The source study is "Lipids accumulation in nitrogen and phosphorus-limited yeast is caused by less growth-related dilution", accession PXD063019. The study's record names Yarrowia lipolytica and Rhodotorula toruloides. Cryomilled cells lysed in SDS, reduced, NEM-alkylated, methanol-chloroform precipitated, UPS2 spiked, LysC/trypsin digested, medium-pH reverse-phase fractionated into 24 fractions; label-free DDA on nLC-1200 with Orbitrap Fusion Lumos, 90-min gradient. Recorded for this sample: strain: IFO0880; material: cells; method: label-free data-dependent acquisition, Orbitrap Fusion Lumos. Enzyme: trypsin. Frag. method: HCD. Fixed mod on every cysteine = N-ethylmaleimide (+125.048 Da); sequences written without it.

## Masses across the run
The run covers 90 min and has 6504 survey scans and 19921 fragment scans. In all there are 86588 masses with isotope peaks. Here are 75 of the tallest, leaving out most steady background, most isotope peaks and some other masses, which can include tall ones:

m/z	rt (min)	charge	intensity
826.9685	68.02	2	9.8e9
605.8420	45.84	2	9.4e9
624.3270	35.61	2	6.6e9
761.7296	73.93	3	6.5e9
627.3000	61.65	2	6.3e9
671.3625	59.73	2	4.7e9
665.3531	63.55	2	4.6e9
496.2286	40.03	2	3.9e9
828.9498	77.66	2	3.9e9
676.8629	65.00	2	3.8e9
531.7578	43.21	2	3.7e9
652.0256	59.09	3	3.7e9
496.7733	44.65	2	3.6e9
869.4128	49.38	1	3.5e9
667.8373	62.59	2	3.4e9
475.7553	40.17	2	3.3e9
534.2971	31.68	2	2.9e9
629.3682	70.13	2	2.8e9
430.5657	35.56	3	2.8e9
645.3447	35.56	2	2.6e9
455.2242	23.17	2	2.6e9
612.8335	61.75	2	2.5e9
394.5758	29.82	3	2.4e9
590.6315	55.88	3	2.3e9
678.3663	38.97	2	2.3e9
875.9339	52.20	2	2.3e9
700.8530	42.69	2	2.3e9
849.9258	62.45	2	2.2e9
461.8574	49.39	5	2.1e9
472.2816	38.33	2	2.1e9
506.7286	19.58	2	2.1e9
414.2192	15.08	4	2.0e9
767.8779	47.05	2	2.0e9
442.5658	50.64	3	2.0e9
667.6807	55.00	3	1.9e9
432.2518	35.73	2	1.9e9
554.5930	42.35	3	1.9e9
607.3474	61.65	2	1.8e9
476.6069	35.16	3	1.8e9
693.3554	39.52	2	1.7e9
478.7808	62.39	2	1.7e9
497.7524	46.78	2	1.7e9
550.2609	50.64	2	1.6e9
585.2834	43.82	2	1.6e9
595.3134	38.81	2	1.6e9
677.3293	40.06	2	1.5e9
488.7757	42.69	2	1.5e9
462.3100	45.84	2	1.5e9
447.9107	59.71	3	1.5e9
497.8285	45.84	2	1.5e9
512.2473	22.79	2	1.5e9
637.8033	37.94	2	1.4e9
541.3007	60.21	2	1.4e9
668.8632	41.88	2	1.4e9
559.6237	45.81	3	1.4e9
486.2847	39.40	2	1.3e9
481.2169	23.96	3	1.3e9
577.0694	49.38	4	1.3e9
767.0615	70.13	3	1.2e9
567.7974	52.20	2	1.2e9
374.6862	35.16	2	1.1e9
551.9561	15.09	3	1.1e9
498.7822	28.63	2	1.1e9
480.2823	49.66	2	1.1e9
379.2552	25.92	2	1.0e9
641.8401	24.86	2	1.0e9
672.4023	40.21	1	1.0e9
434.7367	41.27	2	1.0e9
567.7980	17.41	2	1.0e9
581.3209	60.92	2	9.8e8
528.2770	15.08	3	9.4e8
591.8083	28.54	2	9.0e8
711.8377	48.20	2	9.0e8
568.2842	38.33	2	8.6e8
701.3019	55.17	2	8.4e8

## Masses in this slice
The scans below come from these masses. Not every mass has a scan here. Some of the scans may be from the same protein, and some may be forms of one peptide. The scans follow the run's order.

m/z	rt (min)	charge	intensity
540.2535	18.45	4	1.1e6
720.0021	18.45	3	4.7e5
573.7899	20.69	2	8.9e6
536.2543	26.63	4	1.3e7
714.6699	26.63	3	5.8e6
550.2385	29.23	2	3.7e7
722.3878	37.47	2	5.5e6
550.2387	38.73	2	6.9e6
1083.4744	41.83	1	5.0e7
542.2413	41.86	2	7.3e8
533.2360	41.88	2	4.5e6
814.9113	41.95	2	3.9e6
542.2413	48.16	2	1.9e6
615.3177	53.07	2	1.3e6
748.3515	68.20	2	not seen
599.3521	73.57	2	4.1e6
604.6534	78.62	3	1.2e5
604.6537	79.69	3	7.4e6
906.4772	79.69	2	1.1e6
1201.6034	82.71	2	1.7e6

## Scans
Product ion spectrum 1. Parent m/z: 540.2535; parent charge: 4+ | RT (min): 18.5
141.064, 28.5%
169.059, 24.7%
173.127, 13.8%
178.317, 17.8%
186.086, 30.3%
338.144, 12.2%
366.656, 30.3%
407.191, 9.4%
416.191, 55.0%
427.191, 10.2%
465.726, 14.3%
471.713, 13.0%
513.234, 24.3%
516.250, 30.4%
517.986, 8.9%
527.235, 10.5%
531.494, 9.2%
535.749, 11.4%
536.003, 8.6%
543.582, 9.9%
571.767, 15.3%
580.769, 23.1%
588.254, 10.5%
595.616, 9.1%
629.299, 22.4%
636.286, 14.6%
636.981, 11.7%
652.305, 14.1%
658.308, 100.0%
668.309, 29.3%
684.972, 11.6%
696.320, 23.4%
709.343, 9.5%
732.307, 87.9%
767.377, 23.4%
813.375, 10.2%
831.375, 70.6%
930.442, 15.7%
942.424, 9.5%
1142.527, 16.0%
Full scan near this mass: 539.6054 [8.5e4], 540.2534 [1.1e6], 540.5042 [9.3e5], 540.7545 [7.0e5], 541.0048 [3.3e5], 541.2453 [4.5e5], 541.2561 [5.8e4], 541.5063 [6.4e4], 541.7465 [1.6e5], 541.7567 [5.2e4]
Peak assignments: 588.254 = y4, 338.144 = y5(2+), 732.307 = y6, 366.656 = y6(2+), 831.375 = y7, 416.191 = y7(2+), 930.442 = y8, 465.726 = y8(2+), 516.250 = y9(2+), 580.769 = y10(2+), 543.582 = y14(3+), 595.616 = y15(3+), 629.299 = y16(3+), 658.308 = y17(3+), 696.320 = y18(3+), 186.086 = b2, 668.309 = y6-CH4SO, 767.377 = y7-CH4SO, 407.191 = y7-H2O(2+), 1142.527 = y10-H2O, 571.767 = y10-H2O(2+), 636.286 = y11-NH3(2+), 169.059 = b2-NH3, 513.234 = b5-NH3, 427.191 = b8-NH3(2+), 535.749 = precursor-H2O(4+), 536.003 = precursor-NH3(4+)
Peptide: ANSTRPNEQETVVGSM[Oxidation]HER
Confidence: confident
From: Uncharacterized protein (AAT19DRAFT_9753, A0A2T0A0T6)

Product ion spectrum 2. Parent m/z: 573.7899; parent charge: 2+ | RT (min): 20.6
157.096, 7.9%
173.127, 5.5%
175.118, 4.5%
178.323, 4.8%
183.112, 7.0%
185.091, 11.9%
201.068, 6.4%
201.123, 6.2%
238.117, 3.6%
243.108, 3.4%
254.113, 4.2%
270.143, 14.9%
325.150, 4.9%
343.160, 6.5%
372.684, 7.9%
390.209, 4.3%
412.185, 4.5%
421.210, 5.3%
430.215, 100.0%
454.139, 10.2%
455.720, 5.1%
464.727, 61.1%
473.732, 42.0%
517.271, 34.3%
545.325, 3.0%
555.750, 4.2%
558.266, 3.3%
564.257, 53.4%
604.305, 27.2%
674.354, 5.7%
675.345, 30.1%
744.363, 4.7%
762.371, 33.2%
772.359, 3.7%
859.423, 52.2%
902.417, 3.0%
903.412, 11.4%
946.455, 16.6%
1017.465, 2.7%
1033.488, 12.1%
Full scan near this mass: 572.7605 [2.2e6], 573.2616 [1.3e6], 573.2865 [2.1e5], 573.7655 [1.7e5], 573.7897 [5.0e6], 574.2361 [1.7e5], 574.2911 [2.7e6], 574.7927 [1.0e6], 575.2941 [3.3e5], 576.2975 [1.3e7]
Peak assignments: 175.118 = y1, 517.271 = y5, 604.305 = y6, 675.345 = y7, 762.371 = y8, 859.423 = y9, 430.215 = y9(2+), 946.455 = y10, 473.732 = y10(2+), 1033.488 = y11, 201.123 = b2, 744.363 = y8-H2O, 372.684 = y8-H2O(2+), 421.210 = y9-H2O(2+), 464.727 = y10-H2O(2+), 183.112 = b2-H2O, 270.143 = b3-H2O, 173.127 = a2, 157.096 = int. SP-CO, 185.091 = int. SP, 343.160 = int. SPSA
Peptide: LSSPSASPSASR
Confidence: confident
From: BY PROTMAP: gi|472587362|gb|EMS24861.1| cellular morphogenesis-related protein [Rhodosporidium toruloides NP11] gi|647401291|emb|CDR47422.1| RHTO0S14e03532g1_1 [Rhodosporidium toruloides] (FGENESH: predicted gene_2.645, A0A0K3CAP3)

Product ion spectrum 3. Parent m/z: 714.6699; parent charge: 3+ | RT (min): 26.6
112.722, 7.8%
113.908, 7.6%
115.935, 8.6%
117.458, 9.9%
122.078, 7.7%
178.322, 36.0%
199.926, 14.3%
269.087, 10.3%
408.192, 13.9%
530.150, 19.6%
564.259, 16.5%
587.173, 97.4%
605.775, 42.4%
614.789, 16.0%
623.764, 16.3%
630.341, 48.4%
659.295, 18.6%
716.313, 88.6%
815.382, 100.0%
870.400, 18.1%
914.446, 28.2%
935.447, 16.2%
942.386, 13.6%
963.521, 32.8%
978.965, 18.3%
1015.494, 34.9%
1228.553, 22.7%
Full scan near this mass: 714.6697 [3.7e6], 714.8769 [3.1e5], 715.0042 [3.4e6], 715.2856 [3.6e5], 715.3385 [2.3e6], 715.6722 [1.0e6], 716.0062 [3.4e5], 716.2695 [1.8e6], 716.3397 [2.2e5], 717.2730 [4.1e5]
Relative to scan 1, the neutral mass is about 16.00 Da lighter. Moved by the same mass, divided by the ion's charge: that scan's y6 to 716.313, y7 to 815.382, y7(2+) to 408.192, y8 to 914.446.
Peak assignments: 659.295 = y5, 716.313 = y6, 815.382 = y7, 408.192 = y7(2+), 914.446 = y8, 1015.494 = y9, 935.447 = y16(2+), 978.965 = y17(2+), 870.400 = b8, 564.259 = b10(2+), 1228.553 = b11, 614.789 = b11(2+), 605.775 = b11-H2O(2+)
Peptide: ANSTRPNEQETVVGSMHER
Confidence: probable
From: Uncharacterized protein (AAT19DRAFT_9753, A0A2T0A0T6)

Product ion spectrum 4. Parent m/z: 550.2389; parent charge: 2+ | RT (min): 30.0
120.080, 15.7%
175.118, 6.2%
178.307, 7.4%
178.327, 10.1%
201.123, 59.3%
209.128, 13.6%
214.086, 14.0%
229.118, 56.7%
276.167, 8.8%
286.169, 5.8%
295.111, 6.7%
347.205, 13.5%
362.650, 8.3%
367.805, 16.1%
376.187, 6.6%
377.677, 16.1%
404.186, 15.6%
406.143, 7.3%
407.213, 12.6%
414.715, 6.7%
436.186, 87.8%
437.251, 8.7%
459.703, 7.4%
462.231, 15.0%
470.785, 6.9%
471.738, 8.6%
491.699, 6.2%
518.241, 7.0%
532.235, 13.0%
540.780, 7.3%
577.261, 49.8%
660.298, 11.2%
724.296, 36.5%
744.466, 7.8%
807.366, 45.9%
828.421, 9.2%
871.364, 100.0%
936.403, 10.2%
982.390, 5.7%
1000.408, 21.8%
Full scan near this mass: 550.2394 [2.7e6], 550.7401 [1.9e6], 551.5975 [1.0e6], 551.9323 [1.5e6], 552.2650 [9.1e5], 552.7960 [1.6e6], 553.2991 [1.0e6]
Peak assignments: 175.118 = y1, 276.167 = y2, 347.205 = y3, 462.231 = y4, 577.261 = y5, 724.296 = y6, 362.650 = y6(2+), 871.364 = y7, 436.186 = y7(2+), 1000.408 = y8, 229.118 = b2, 376.187 = b3, 660.298 = y6-CH4SO, 807.366 = y7-CH4SO, 404.186 = y7-CH4SO(2+), 936.403 = y8-CH4SO, 982.390 = y8-H2O, 491.699 = y8-H2O(2+), 201.123 = a2, 518.241 = precursor-CH4SO(2+), 295.111 = int. FM[Oxidation], 120.080 = Imm-F
Peptide: VEFM[Oxidation]DDATR
Confidence: confident
From: RHTO0S08e05512g1_1 (AAT19DRAFT_14295, A0A061B1H8)

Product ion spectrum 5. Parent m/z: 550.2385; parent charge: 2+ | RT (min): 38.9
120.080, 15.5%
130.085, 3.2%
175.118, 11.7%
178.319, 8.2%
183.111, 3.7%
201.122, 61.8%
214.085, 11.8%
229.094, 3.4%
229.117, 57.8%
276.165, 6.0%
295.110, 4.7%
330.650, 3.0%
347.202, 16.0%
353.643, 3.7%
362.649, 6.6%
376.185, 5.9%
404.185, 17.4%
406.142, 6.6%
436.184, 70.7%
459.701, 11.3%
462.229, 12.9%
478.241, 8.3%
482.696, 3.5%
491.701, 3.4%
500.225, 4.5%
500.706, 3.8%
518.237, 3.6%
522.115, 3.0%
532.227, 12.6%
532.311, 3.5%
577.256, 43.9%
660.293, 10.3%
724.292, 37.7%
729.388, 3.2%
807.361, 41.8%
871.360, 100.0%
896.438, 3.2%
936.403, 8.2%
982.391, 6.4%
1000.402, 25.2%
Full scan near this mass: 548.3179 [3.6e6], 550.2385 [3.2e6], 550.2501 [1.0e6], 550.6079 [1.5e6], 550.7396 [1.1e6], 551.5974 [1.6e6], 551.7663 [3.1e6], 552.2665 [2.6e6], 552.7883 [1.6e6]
Same precursor as scan 4, but 9 min later. The peaks in common include that scan's y3, y4, y5, y6, y6(2+), y7, y7(2+) and y8.
Peak assignments: 175.118 = y1, 276.165 = y2, 347.202 = y3, 462.229 = y4, 577.256 = y5, 724.292 = y6, 362.649 = y6(2+), 871.360 = y7, 436.184 = y7(2+), 1000.402 = y8, 500.706 = y8(2+), 229.117 = b2, 376.185 = b3, 660.293 = y6-CH4SO, 330.650 = y6-CH4SO(2+), 353.643 = y6-H2O(2+), 807.361 = y7-CH4SO, 404.185 = y7-CH4SO(2+), 936.403 = y8-CH4SO, 982.391 = y8-H2O, 491.701 = y8-H2O(2+), 201.122 = a2, 518.237 = precursor-CH4SO(2+), 295.110 = int. FM[Oxidation], 120.080 = Imm-F
Peptide: VEFM[Oxidation]DDATR
Confidence: confident
From: RHTO0S08e05512g1_1 (AAT19DRAFT_14295, A0A061B1H8)

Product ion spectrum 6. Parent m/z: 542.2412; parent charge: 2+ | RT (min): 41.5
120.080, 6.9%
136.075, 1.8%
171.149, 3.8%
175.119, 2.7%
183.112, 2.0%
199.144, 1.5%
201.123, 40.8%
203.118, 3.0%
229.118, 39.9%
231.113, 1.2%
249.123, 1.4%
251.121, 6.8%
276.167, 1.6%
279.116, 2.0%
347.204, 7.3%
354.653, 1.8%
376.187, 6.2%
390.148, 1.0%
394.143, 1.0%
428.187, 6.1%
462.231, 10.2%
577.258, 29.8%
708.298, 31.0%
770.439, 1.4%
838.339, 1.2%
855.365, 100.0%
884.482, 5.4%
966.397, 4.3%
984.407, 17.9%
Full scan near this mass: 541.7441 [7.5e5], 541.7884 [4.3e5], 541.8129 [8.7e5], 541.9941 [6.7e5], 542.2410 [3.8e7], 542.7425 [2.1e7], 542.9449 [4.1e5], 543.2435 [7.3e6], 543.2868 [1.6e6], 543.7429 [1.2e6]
Relative to scan 5, the neutral mass is about 15.99 Da lighter. The peaks in common include scan 5's b2, b3, y1, y2, y3, y4 and y5. Shifted by that mass, divided by the ion's charge: that scan's y6 to 708.298, y6(2+) to 354.653, y7 to 855.365, y7(2+) to 428.187, y8 to 984.407.
Peak assignments: 175.119 = y1, 276.167 = y2, 347.204 = y3, 462.231 = y4, 577.258 = y5, 708.298 = y6, 354.653 = y6(2+), 855.365 = y7, 428.187 = y7(2+), 984.407 = y8, 229.118 = b2, 376.187 = b3, 838.339 = y7-NH3, 966.397 = y8-H2O, 201.123 = a2, 251.121 = int. FM-CO, 279.116 = int. FM, 394.143 = int. FMD, 120.080 = Imm-F
Peptide: VEFMDDATR
Confidence: confident
From: RHTO0S08e05512g1_1 (AAT19DRAFT_14295, A0A061B1H8)

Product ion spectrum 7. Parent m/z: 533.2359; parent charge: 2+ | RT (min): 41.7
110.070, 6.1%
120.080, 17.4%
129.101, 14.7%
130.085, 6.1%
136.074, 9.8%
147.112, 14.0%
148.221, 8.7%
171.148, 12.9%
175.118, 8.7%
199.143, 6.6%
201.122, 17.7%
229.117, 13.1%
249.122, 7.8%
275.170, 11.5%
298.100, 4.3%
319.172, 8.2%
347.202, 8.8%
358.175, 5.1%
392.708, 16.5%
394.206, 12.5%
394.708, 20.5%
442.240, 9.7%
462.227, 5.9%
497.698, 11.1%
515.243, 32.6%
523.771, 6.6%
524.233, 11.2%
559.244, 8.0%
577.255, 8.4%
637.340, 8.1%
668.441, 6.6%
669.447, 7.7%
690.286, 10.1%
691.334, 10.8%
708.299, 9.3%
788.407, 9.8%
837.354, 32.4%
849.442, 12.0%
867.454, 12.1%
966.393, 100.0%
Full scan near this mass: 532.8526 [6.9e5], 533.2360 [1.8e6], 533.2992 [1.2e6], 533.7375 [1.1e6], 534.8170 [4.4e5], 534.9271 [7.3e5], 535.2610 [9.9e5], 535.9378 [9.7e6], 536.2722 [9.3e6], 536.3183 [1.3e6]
Peak assignments: none made
Peptide: not identified

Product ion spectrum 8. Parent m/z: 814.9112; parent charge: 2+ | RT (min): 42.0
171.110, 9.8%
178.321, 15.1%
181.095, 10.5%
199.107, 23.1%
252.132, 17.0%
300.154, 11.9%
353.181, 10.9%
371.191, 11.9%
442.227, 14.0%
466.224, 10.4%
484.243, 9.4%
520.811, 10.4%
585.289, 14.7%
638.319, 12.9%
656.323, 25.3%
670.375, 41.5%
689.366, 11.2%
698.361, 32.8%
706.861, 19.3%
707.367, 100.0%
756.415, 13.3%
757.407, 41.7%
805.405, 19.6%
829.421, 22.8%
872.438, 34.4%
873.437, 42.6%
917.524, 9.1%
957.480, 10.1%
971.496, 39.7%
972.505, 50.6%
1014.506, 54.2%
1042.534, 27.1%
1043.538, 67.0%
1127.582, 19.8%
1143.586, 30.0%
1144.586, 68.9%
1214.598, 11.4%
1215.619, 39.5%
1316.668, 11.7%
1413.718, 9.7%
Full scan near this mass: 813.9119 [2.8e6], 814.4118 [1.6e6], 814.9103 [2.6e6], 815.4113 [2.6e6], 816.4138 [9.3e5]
Peak assignments: 829.421 = y9, 957.480 = y11, 1014.506 = y12, 1127.582 = y13, 171.110 = b2, 300.154 = b3
Peptide: VAEMALGGAGGGANAQVR
Confidence: probable
From: BY PROTMAP: gi|472587362|gb|EMS24861.1| cellular morphogenesis-related protein [Rhodosporidium toruloides NP11] gi|647401291|emb|CDR47422.1| RHTO0S14e03532g1_1 [Rhodosporidium toruloides] (FGENESH: predicted gene_2.645, A0A0K3CAP3)
Probably co-isolated: VDPTATAVDSPPETVK (2+), giving 656.323 = b7, 670.375 = y6, 757.407 = y7, 971.496 = y9, 1042.534 = y10, 1143.586 = y11

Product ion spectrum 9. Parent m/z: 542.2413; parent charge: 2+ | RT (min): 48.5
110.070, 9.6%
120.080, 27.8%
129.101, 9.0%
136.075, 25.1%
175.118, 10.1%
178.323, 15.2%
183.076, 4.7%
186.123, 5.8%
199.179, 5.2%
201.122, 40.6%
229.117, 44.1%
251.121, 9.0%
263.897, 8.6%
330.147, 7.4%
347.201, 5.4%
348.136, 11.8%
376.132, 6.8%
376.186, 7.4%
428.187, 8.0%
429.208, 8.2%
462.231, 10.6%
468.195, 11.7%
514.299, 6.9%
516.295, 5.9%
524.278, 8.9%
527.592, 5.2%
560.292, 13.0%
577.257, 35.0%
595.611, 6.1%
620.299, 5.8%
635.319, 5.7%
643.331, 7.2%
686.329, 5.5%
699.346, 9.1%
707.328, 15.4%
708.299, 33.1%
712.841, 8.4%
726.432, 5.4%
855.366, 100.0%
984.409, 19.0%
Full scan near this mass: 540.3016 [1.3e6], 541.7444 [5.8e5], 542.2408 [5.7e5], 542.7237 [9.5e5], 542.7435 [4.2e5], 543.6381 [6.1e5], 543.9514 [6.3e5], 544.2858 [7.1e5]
Same precursor as scan 6, but 7 min later. Recurring here: scan 6's y1, y3, y4, y5, y6, y7, y7(2+) and y8.
Peak assignments: 175.118 = y1, 347.201 = y3, 462.231 = y4, 577.257 = y5, 708.299 = y6, 855.366 = y7, 428.187 = y7(2+), 984.409 = y8, 229.117 = b2, 376.186 = b3, 201.122 = a2, 120.080 = Imm-F
Peptide: VEFMDDATR
Confidence: confident
From: RHTO0S08e05512g1_1 (AAT19DRAFT_14295, A0A061B1H8)

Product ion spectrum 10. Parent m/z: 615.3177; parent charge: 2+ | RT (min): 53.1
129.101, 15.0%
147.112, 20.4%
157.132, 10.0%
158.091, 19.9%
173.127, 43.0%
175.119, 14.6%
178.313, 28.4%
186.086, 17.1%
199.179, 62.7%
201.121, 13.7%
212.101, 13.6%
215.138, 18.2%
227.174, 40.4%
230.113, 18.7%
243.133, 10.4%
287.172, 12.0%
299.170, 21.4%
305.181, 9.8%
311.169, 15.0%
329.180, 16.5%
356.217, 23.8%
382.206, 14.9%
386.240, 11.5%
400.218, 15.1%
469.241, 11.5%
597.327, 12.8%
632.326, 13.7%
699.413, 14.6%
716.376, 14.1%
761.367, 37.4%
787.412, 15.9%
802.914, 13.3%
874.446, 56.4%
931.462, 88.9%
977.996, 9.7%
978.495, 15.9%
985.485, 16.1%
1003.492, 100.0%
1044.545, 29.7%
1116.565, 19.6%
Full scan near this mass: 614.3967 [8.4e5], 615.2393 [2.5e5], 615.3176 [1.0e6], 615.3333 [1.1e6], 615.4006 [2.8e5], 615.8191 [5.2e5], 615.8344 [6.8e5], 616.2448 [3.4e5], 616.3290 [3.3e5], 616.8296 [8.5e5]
Peak assignments: 175.119 = y1, 716.376 = y6, 787.412 = y7, 874.446 = y8, 931.462 = y9, 1044.545 = y10, 186.086 = b2, 299.170 = b3, 158.091 = a2, 329.180 = int. ALGS
Peptide: NALGSAEMLAPR
Confidence: confident
From: Atypical/TAF1 protein kinase (FGENESH: predicted gene_1.38, A0A0K3C6A7)
Probably co-isolated: ILEIEEEQVK (2+), giving 147.112 = y1, 227.174 = b2, 356.217 = b3, 632.326 = y5, 761.367 = y6, 1003.492 = y8

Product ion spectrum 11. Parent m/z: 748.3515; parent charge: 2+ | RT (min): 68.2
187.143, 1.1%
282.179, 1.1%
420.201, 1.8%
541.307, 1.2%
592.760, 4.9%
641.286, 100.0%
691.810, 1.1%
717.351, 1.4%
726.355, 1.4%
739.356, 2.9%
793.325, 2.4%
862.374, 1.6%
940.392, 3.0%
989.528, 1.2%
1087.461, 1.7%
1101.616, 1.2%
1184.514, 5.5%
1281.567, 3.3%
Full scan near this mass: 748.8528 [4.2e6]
Peak assignments: 420.201 = y4, 793.325 = y8, 940.392 = y9, 1087.461 = y10, 1184.514 = y11, 592.760 = y11(2+), 1281.567 = y12, 641.286 = y12(2+), 691.810 = y13(2+), 187.143 = a2
Peptide: LTPPFFGSNDGMGR
Confidence: confident
From: BY PROTMAP: gi|472587362|gb|EMS24861.1| cellular morphogenesis-related protein [Rhodosporidium toruloides NP11] gi|647401291|emb|CDR47422.1| RHTO0S14e03532g1_1 [Rhodosporidium toruloides] (FGENESH: predicted gene_2.645, A0A0K3CAP3)

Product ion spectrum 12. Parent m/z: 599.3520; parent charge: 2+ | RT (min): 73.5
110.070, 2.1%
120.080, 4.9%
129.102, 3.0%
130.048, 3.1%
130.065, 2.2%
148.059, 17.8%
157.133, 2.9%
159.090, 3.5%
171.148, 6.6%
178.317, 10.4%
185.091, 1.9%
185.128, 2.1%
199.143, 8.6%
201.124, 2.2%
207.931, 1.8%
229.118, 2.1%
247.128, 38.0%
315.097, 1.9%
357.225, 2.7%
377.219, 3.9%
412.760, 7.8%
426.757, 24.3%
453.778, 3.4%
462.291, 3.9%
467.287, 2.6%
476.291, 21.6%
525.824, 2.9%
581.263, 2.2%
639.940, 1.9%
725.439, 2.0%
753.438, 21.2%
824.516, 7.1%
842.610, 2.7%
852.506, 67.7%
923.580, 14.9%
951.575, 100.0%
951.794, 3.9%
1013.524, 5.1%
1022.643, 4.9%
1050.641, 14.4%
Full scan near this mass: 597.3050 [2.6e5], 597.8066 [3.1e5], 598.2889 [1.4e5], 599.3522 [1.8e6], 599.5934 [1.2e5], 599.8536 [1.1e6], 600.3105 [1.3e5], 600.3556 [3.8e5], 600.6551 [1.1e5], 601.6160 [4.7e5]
Peak assignments: 148.059 = y1, 247.128 = y2, 201.124 = b2, 357.225 = b3, 753.438 = b6, 377.219 = b6(2+), 852.506 = b7, 426.757 = b7(2+), 951.575 = b8, 476.291 = b8(2+), 1050.641 = b9, 525.824 = b9(2+), 130.048 = y1-H2O, 229.118 = y2-H2O, 467.287 = b8-H2O(2+), 725.439 = a6, 824.516 = a7, 923.580 = a8, 1022.643 = a9, 171.148 = int. VV-CO, 199.143 = int. VV, 159.090 = Imm-W
Peptide: LSRPLWVVVE
Confidence: confident
From: RHTO0S11e02938g1_1 (RHTO0S_11e02938g, A0A061BCQ2)

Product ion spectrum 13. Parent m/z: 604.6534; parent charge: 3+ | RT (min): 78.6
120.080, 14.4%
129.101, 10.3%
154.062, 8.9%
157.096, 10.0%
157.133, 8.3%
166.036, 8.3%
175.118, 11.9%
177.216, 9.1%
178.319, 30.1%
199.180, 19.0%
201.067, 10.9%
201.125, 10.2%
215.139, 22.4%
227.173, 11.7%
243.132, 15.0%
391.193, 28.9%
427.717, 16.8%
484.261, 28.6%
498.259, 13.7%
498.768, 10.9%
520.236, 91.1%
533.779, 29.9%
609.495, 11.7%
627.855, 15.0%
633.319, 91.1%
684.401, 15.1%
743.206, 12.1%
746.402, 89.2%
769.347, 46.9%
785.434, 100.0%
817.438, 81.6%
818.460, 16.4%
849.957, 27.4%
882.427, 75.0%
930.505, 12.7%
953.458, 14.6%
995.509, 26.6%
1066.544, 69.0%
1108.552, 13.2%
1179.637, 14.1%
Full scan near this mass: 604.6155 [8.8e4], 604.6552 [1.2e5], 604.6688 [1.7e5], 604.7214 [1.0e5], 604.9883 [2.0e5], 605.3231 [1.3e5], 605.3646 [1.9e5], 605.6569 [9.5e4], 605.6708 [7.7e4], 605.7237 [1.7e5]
Peak assignments: 175.118 = y1, 391.193 = y3, 520.236 = y4, 633.319 = y5, 746.402 = y6, 817.438 = y7, 769.347 = b7, 882.427 = b8, 995.509 = b9, 498.259 = b9(2+), 1066.544 = b10, 533.779 = b10(2+), 1179.637 = b11, 199.180 = int. IL-CO, 215.139 = int. LE-CO, 227.173 = int. IL, 243.132 = int. LE
Peptide: GPVREN[Deamidated]DILALLESER
Confidence: probable
From: RHTO0S08e05512g1_1 (AAT19DRAFT_14295, A0A061B1H8)

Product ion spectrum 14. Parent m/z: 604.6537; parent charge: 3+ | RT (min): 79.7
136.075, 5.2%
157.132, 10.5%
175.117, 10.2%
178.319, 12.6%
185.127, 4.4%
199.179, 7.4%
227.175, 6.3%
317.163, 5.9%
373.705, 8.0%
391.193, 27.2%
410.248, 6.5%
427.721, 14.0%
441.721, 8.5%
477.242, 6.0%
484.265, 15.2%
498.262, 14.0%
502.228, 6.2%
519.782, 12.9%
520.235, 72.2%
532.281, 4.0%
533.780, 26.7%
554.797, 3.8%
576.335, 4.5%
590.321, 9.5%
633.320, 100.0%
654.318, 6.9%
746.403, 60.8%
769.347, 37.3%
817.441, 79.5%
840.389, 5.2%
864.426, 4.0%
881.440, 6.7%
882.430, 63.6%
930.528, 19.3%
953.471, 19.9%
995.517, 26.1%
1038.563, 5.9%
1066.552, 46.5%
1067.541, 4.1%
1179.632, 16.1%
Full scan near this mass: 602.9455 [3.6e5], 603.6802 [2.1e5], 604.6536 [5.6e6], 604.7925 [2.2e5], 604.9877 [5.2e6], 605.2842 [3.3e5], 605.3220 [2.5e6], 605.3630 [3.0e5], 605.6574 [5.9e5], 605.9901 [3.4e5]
The same precursor as scan 13. The peaks in common include that scan's b10(2+), b11, y1, y3, y4, y5, y6 and y7.
Peak assignments: 175.117 = y1, 391.193 = y3, 520.235 = y4, 633.320 = y5, 317.163 = y5(2+), 746.403 = y6, 373.705 = y6(2+), 817.441 = y7, 930.528 = y8, 410.248 = b4, 654.318 = b6, 769.347 = b7, 882.430 = b8, 441.721 = b8(2+), 995.517 = b9, 498.262 = b9(2+), 1066.552 = b10, 533.780 = b10(2+), 1179.632 = b11, 590.321 = b11(2+), 502.228 = y4-H2O, 864.426 = b8-H2O, 1038.563 = a10, 157.132 = int. LA-CO, 185.127 = int. LA, 199.179 = int. IL-CO, 227.175 = int. IL
Peptide: GPVREN[Deamidated]DILALLESER
Confidence: probable
From: RHTO0S08e05512g1_1 (AAT19DRAFT_14295, A0A061B1H8)

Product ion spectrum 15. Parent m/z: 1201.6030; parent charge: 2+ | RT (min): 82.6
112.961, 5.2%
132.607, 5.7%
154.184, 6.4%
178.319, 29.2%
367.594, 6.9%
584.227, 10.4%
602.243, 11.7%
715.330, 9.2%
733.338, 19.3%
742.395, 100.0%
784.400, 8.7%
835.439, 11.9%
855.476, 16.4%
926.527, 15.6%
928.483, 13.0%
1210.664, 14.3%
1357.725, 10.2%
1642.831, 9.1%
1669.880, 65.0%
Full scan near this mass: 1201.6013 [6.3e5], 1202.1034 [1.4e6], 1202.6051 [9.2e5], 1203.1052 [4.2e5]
Peak assignments: 742.395 = y8, 855.476 = y9, 926.527 = y10, 1210.664 = y14, 1357.725 = y15, 1669.880 = y18, 835.439 = y18(2+), 733.338 = b8, 602.243 = b7-H2O, 715.330 = b8-H2O, 1642.831 = b18-H2O
Peptide: STDTGSALPTNFGGGLALPPMGAAAK
Confidence: possible
From: Atypical/TAF1 protein kinase (FGENESH: predicted gene_1.38, A0A0K3C6A7), if the peptide is right

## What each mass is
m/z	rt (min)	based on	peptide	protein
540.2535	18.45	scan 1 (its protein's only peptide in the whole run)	ANSTRPNEQETVVGSM[Oxidation]HER	Uncharacterized protein (A0A2T0A0T6) (rests on one peptide)
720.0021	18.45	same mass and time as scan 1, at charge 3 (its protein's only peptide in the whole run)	ANSTRPNEQETVVGSM[Oxidation]HER	Uncharacterized protein (A0A2T0A0T6) (rests on one peptide)
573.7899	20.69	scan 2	LSSPSASPSASR	BY PROTMAP: gi|472587362|gb|EMS24861.1| cellular morphogenesis-related protein [Rhodosporidium toruloides NP11] gi|647401291|emb|CDR47422.1| RHTO0S14e03532g1_1 [Rhodosporidium toruloides] (A0A0K3CAP3)
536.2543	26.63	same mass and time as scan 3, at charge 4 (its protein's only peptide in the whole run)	ANSTRPNEQETVVGSMHER	Uncharacterized protein (A0A2T0A0T6) (rests on one peptide)
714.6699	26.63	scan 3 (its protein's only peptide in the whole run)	ANSTRPNEQETVVGSMHER	Uncharacterized protein (A0A2T0A0T6) (rests on one peptide)
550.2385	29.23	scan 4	VEFM[Oxidation]DDATR	RHTO0S08e05512g1_1 (A0A061B1H8)
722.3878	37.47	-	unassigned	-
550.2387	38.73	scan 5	VEFM[Oxidation]DDATR	RHTO0S08e05512g1_1 (A0A061B1H8)
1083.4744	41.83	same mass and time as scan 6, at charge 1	VEFMDDATR	RHTO0S08e05512g1_1 (A0A061B1H8)
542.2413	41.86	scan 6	VEFMDDATR	RHTO0S08e05512g1_1 (A0A061B1H8)
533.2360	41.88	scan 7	unassigned	-
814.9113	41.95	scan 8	VAEMALGGAGGGANAQVR	BY PROTMAP: gi|472587362|gb|EMS24861.1| cellular morphogenesis-related protein [Rhodosporidium toruloides NP11] gi|647401291|emb|CDR47422.1| RHTO0S14e03532g1_1 [Rhodosporidium toruloides] (A0A0K3CAP3)
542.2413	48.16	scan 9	VEFMDDATR	RHTO0S08e05512g1_1 (A0A061B1H8)
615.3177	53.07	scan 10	NALGSAEMLAPR	Atypical/TAF1 protein kinase (A0A0K3C6A7)
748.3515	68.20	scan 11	LTPPFFGSNDGMGR	BY PROTMAP: gi|472587362|gb|EMS24861.1| cellular morphogenesis-related protein [Rhodosporidium toruloides NP11] gi|647401291|emb|CDR47422.1| RHTO0S14e03532g1_1 [Rhodosporidium toruloides] (A0A0K3CAP3)
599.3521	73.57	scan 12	LSRPLWVVVE	RHTO0S11e02938g1_1 (A0A061BCQ2)
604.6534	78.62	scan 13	GPVREN[Deamidated]DILALLESER	RHTO0S08e05512g1_1 (A0A061B1H8)
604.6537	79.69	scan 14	GPVREN[Deamidated]DILALLESER	RHTO0S08e05512g1_1 (A0A061B1H8)
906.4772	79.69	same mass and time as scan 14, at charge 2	GPVREN[Deamidated]DILALLESER	RHTO0S08e05512g1_1 (A0A061B1H8)
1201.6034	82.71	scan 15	STDTGSALPTNFGGGLALPPMGAAAK (uncertain)	Atypical/TAF1 protein kinase (A0A0K3C6A7), if the peptide is right

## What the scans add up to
- Scans 2, 8 and 11: 3 peptides of BY PROTMAP: gi|472587362|gb|EMS24861.1| cellular morphogenesis-related protein [Rhodosporidium toruloides NP11] gi|647401291|emb|CDR47422.1| RHTO0S14e03532g1_1 [Rhodosporidium toruloides] (FGENESH: predicted gene_2.645, A0A0K3CAP3). These scans cover residues 114-131, 155-168 and 415-426 of its 1095 residues.
- Scans 4, 5, 6, 9, 13 and 14: 2 peptides of RHTO0S08e05512g1_1 (AAT19DRAFT_14295, A0A061B1H8). These scans cover residues 32-40 and 48-63 of its 69 residues.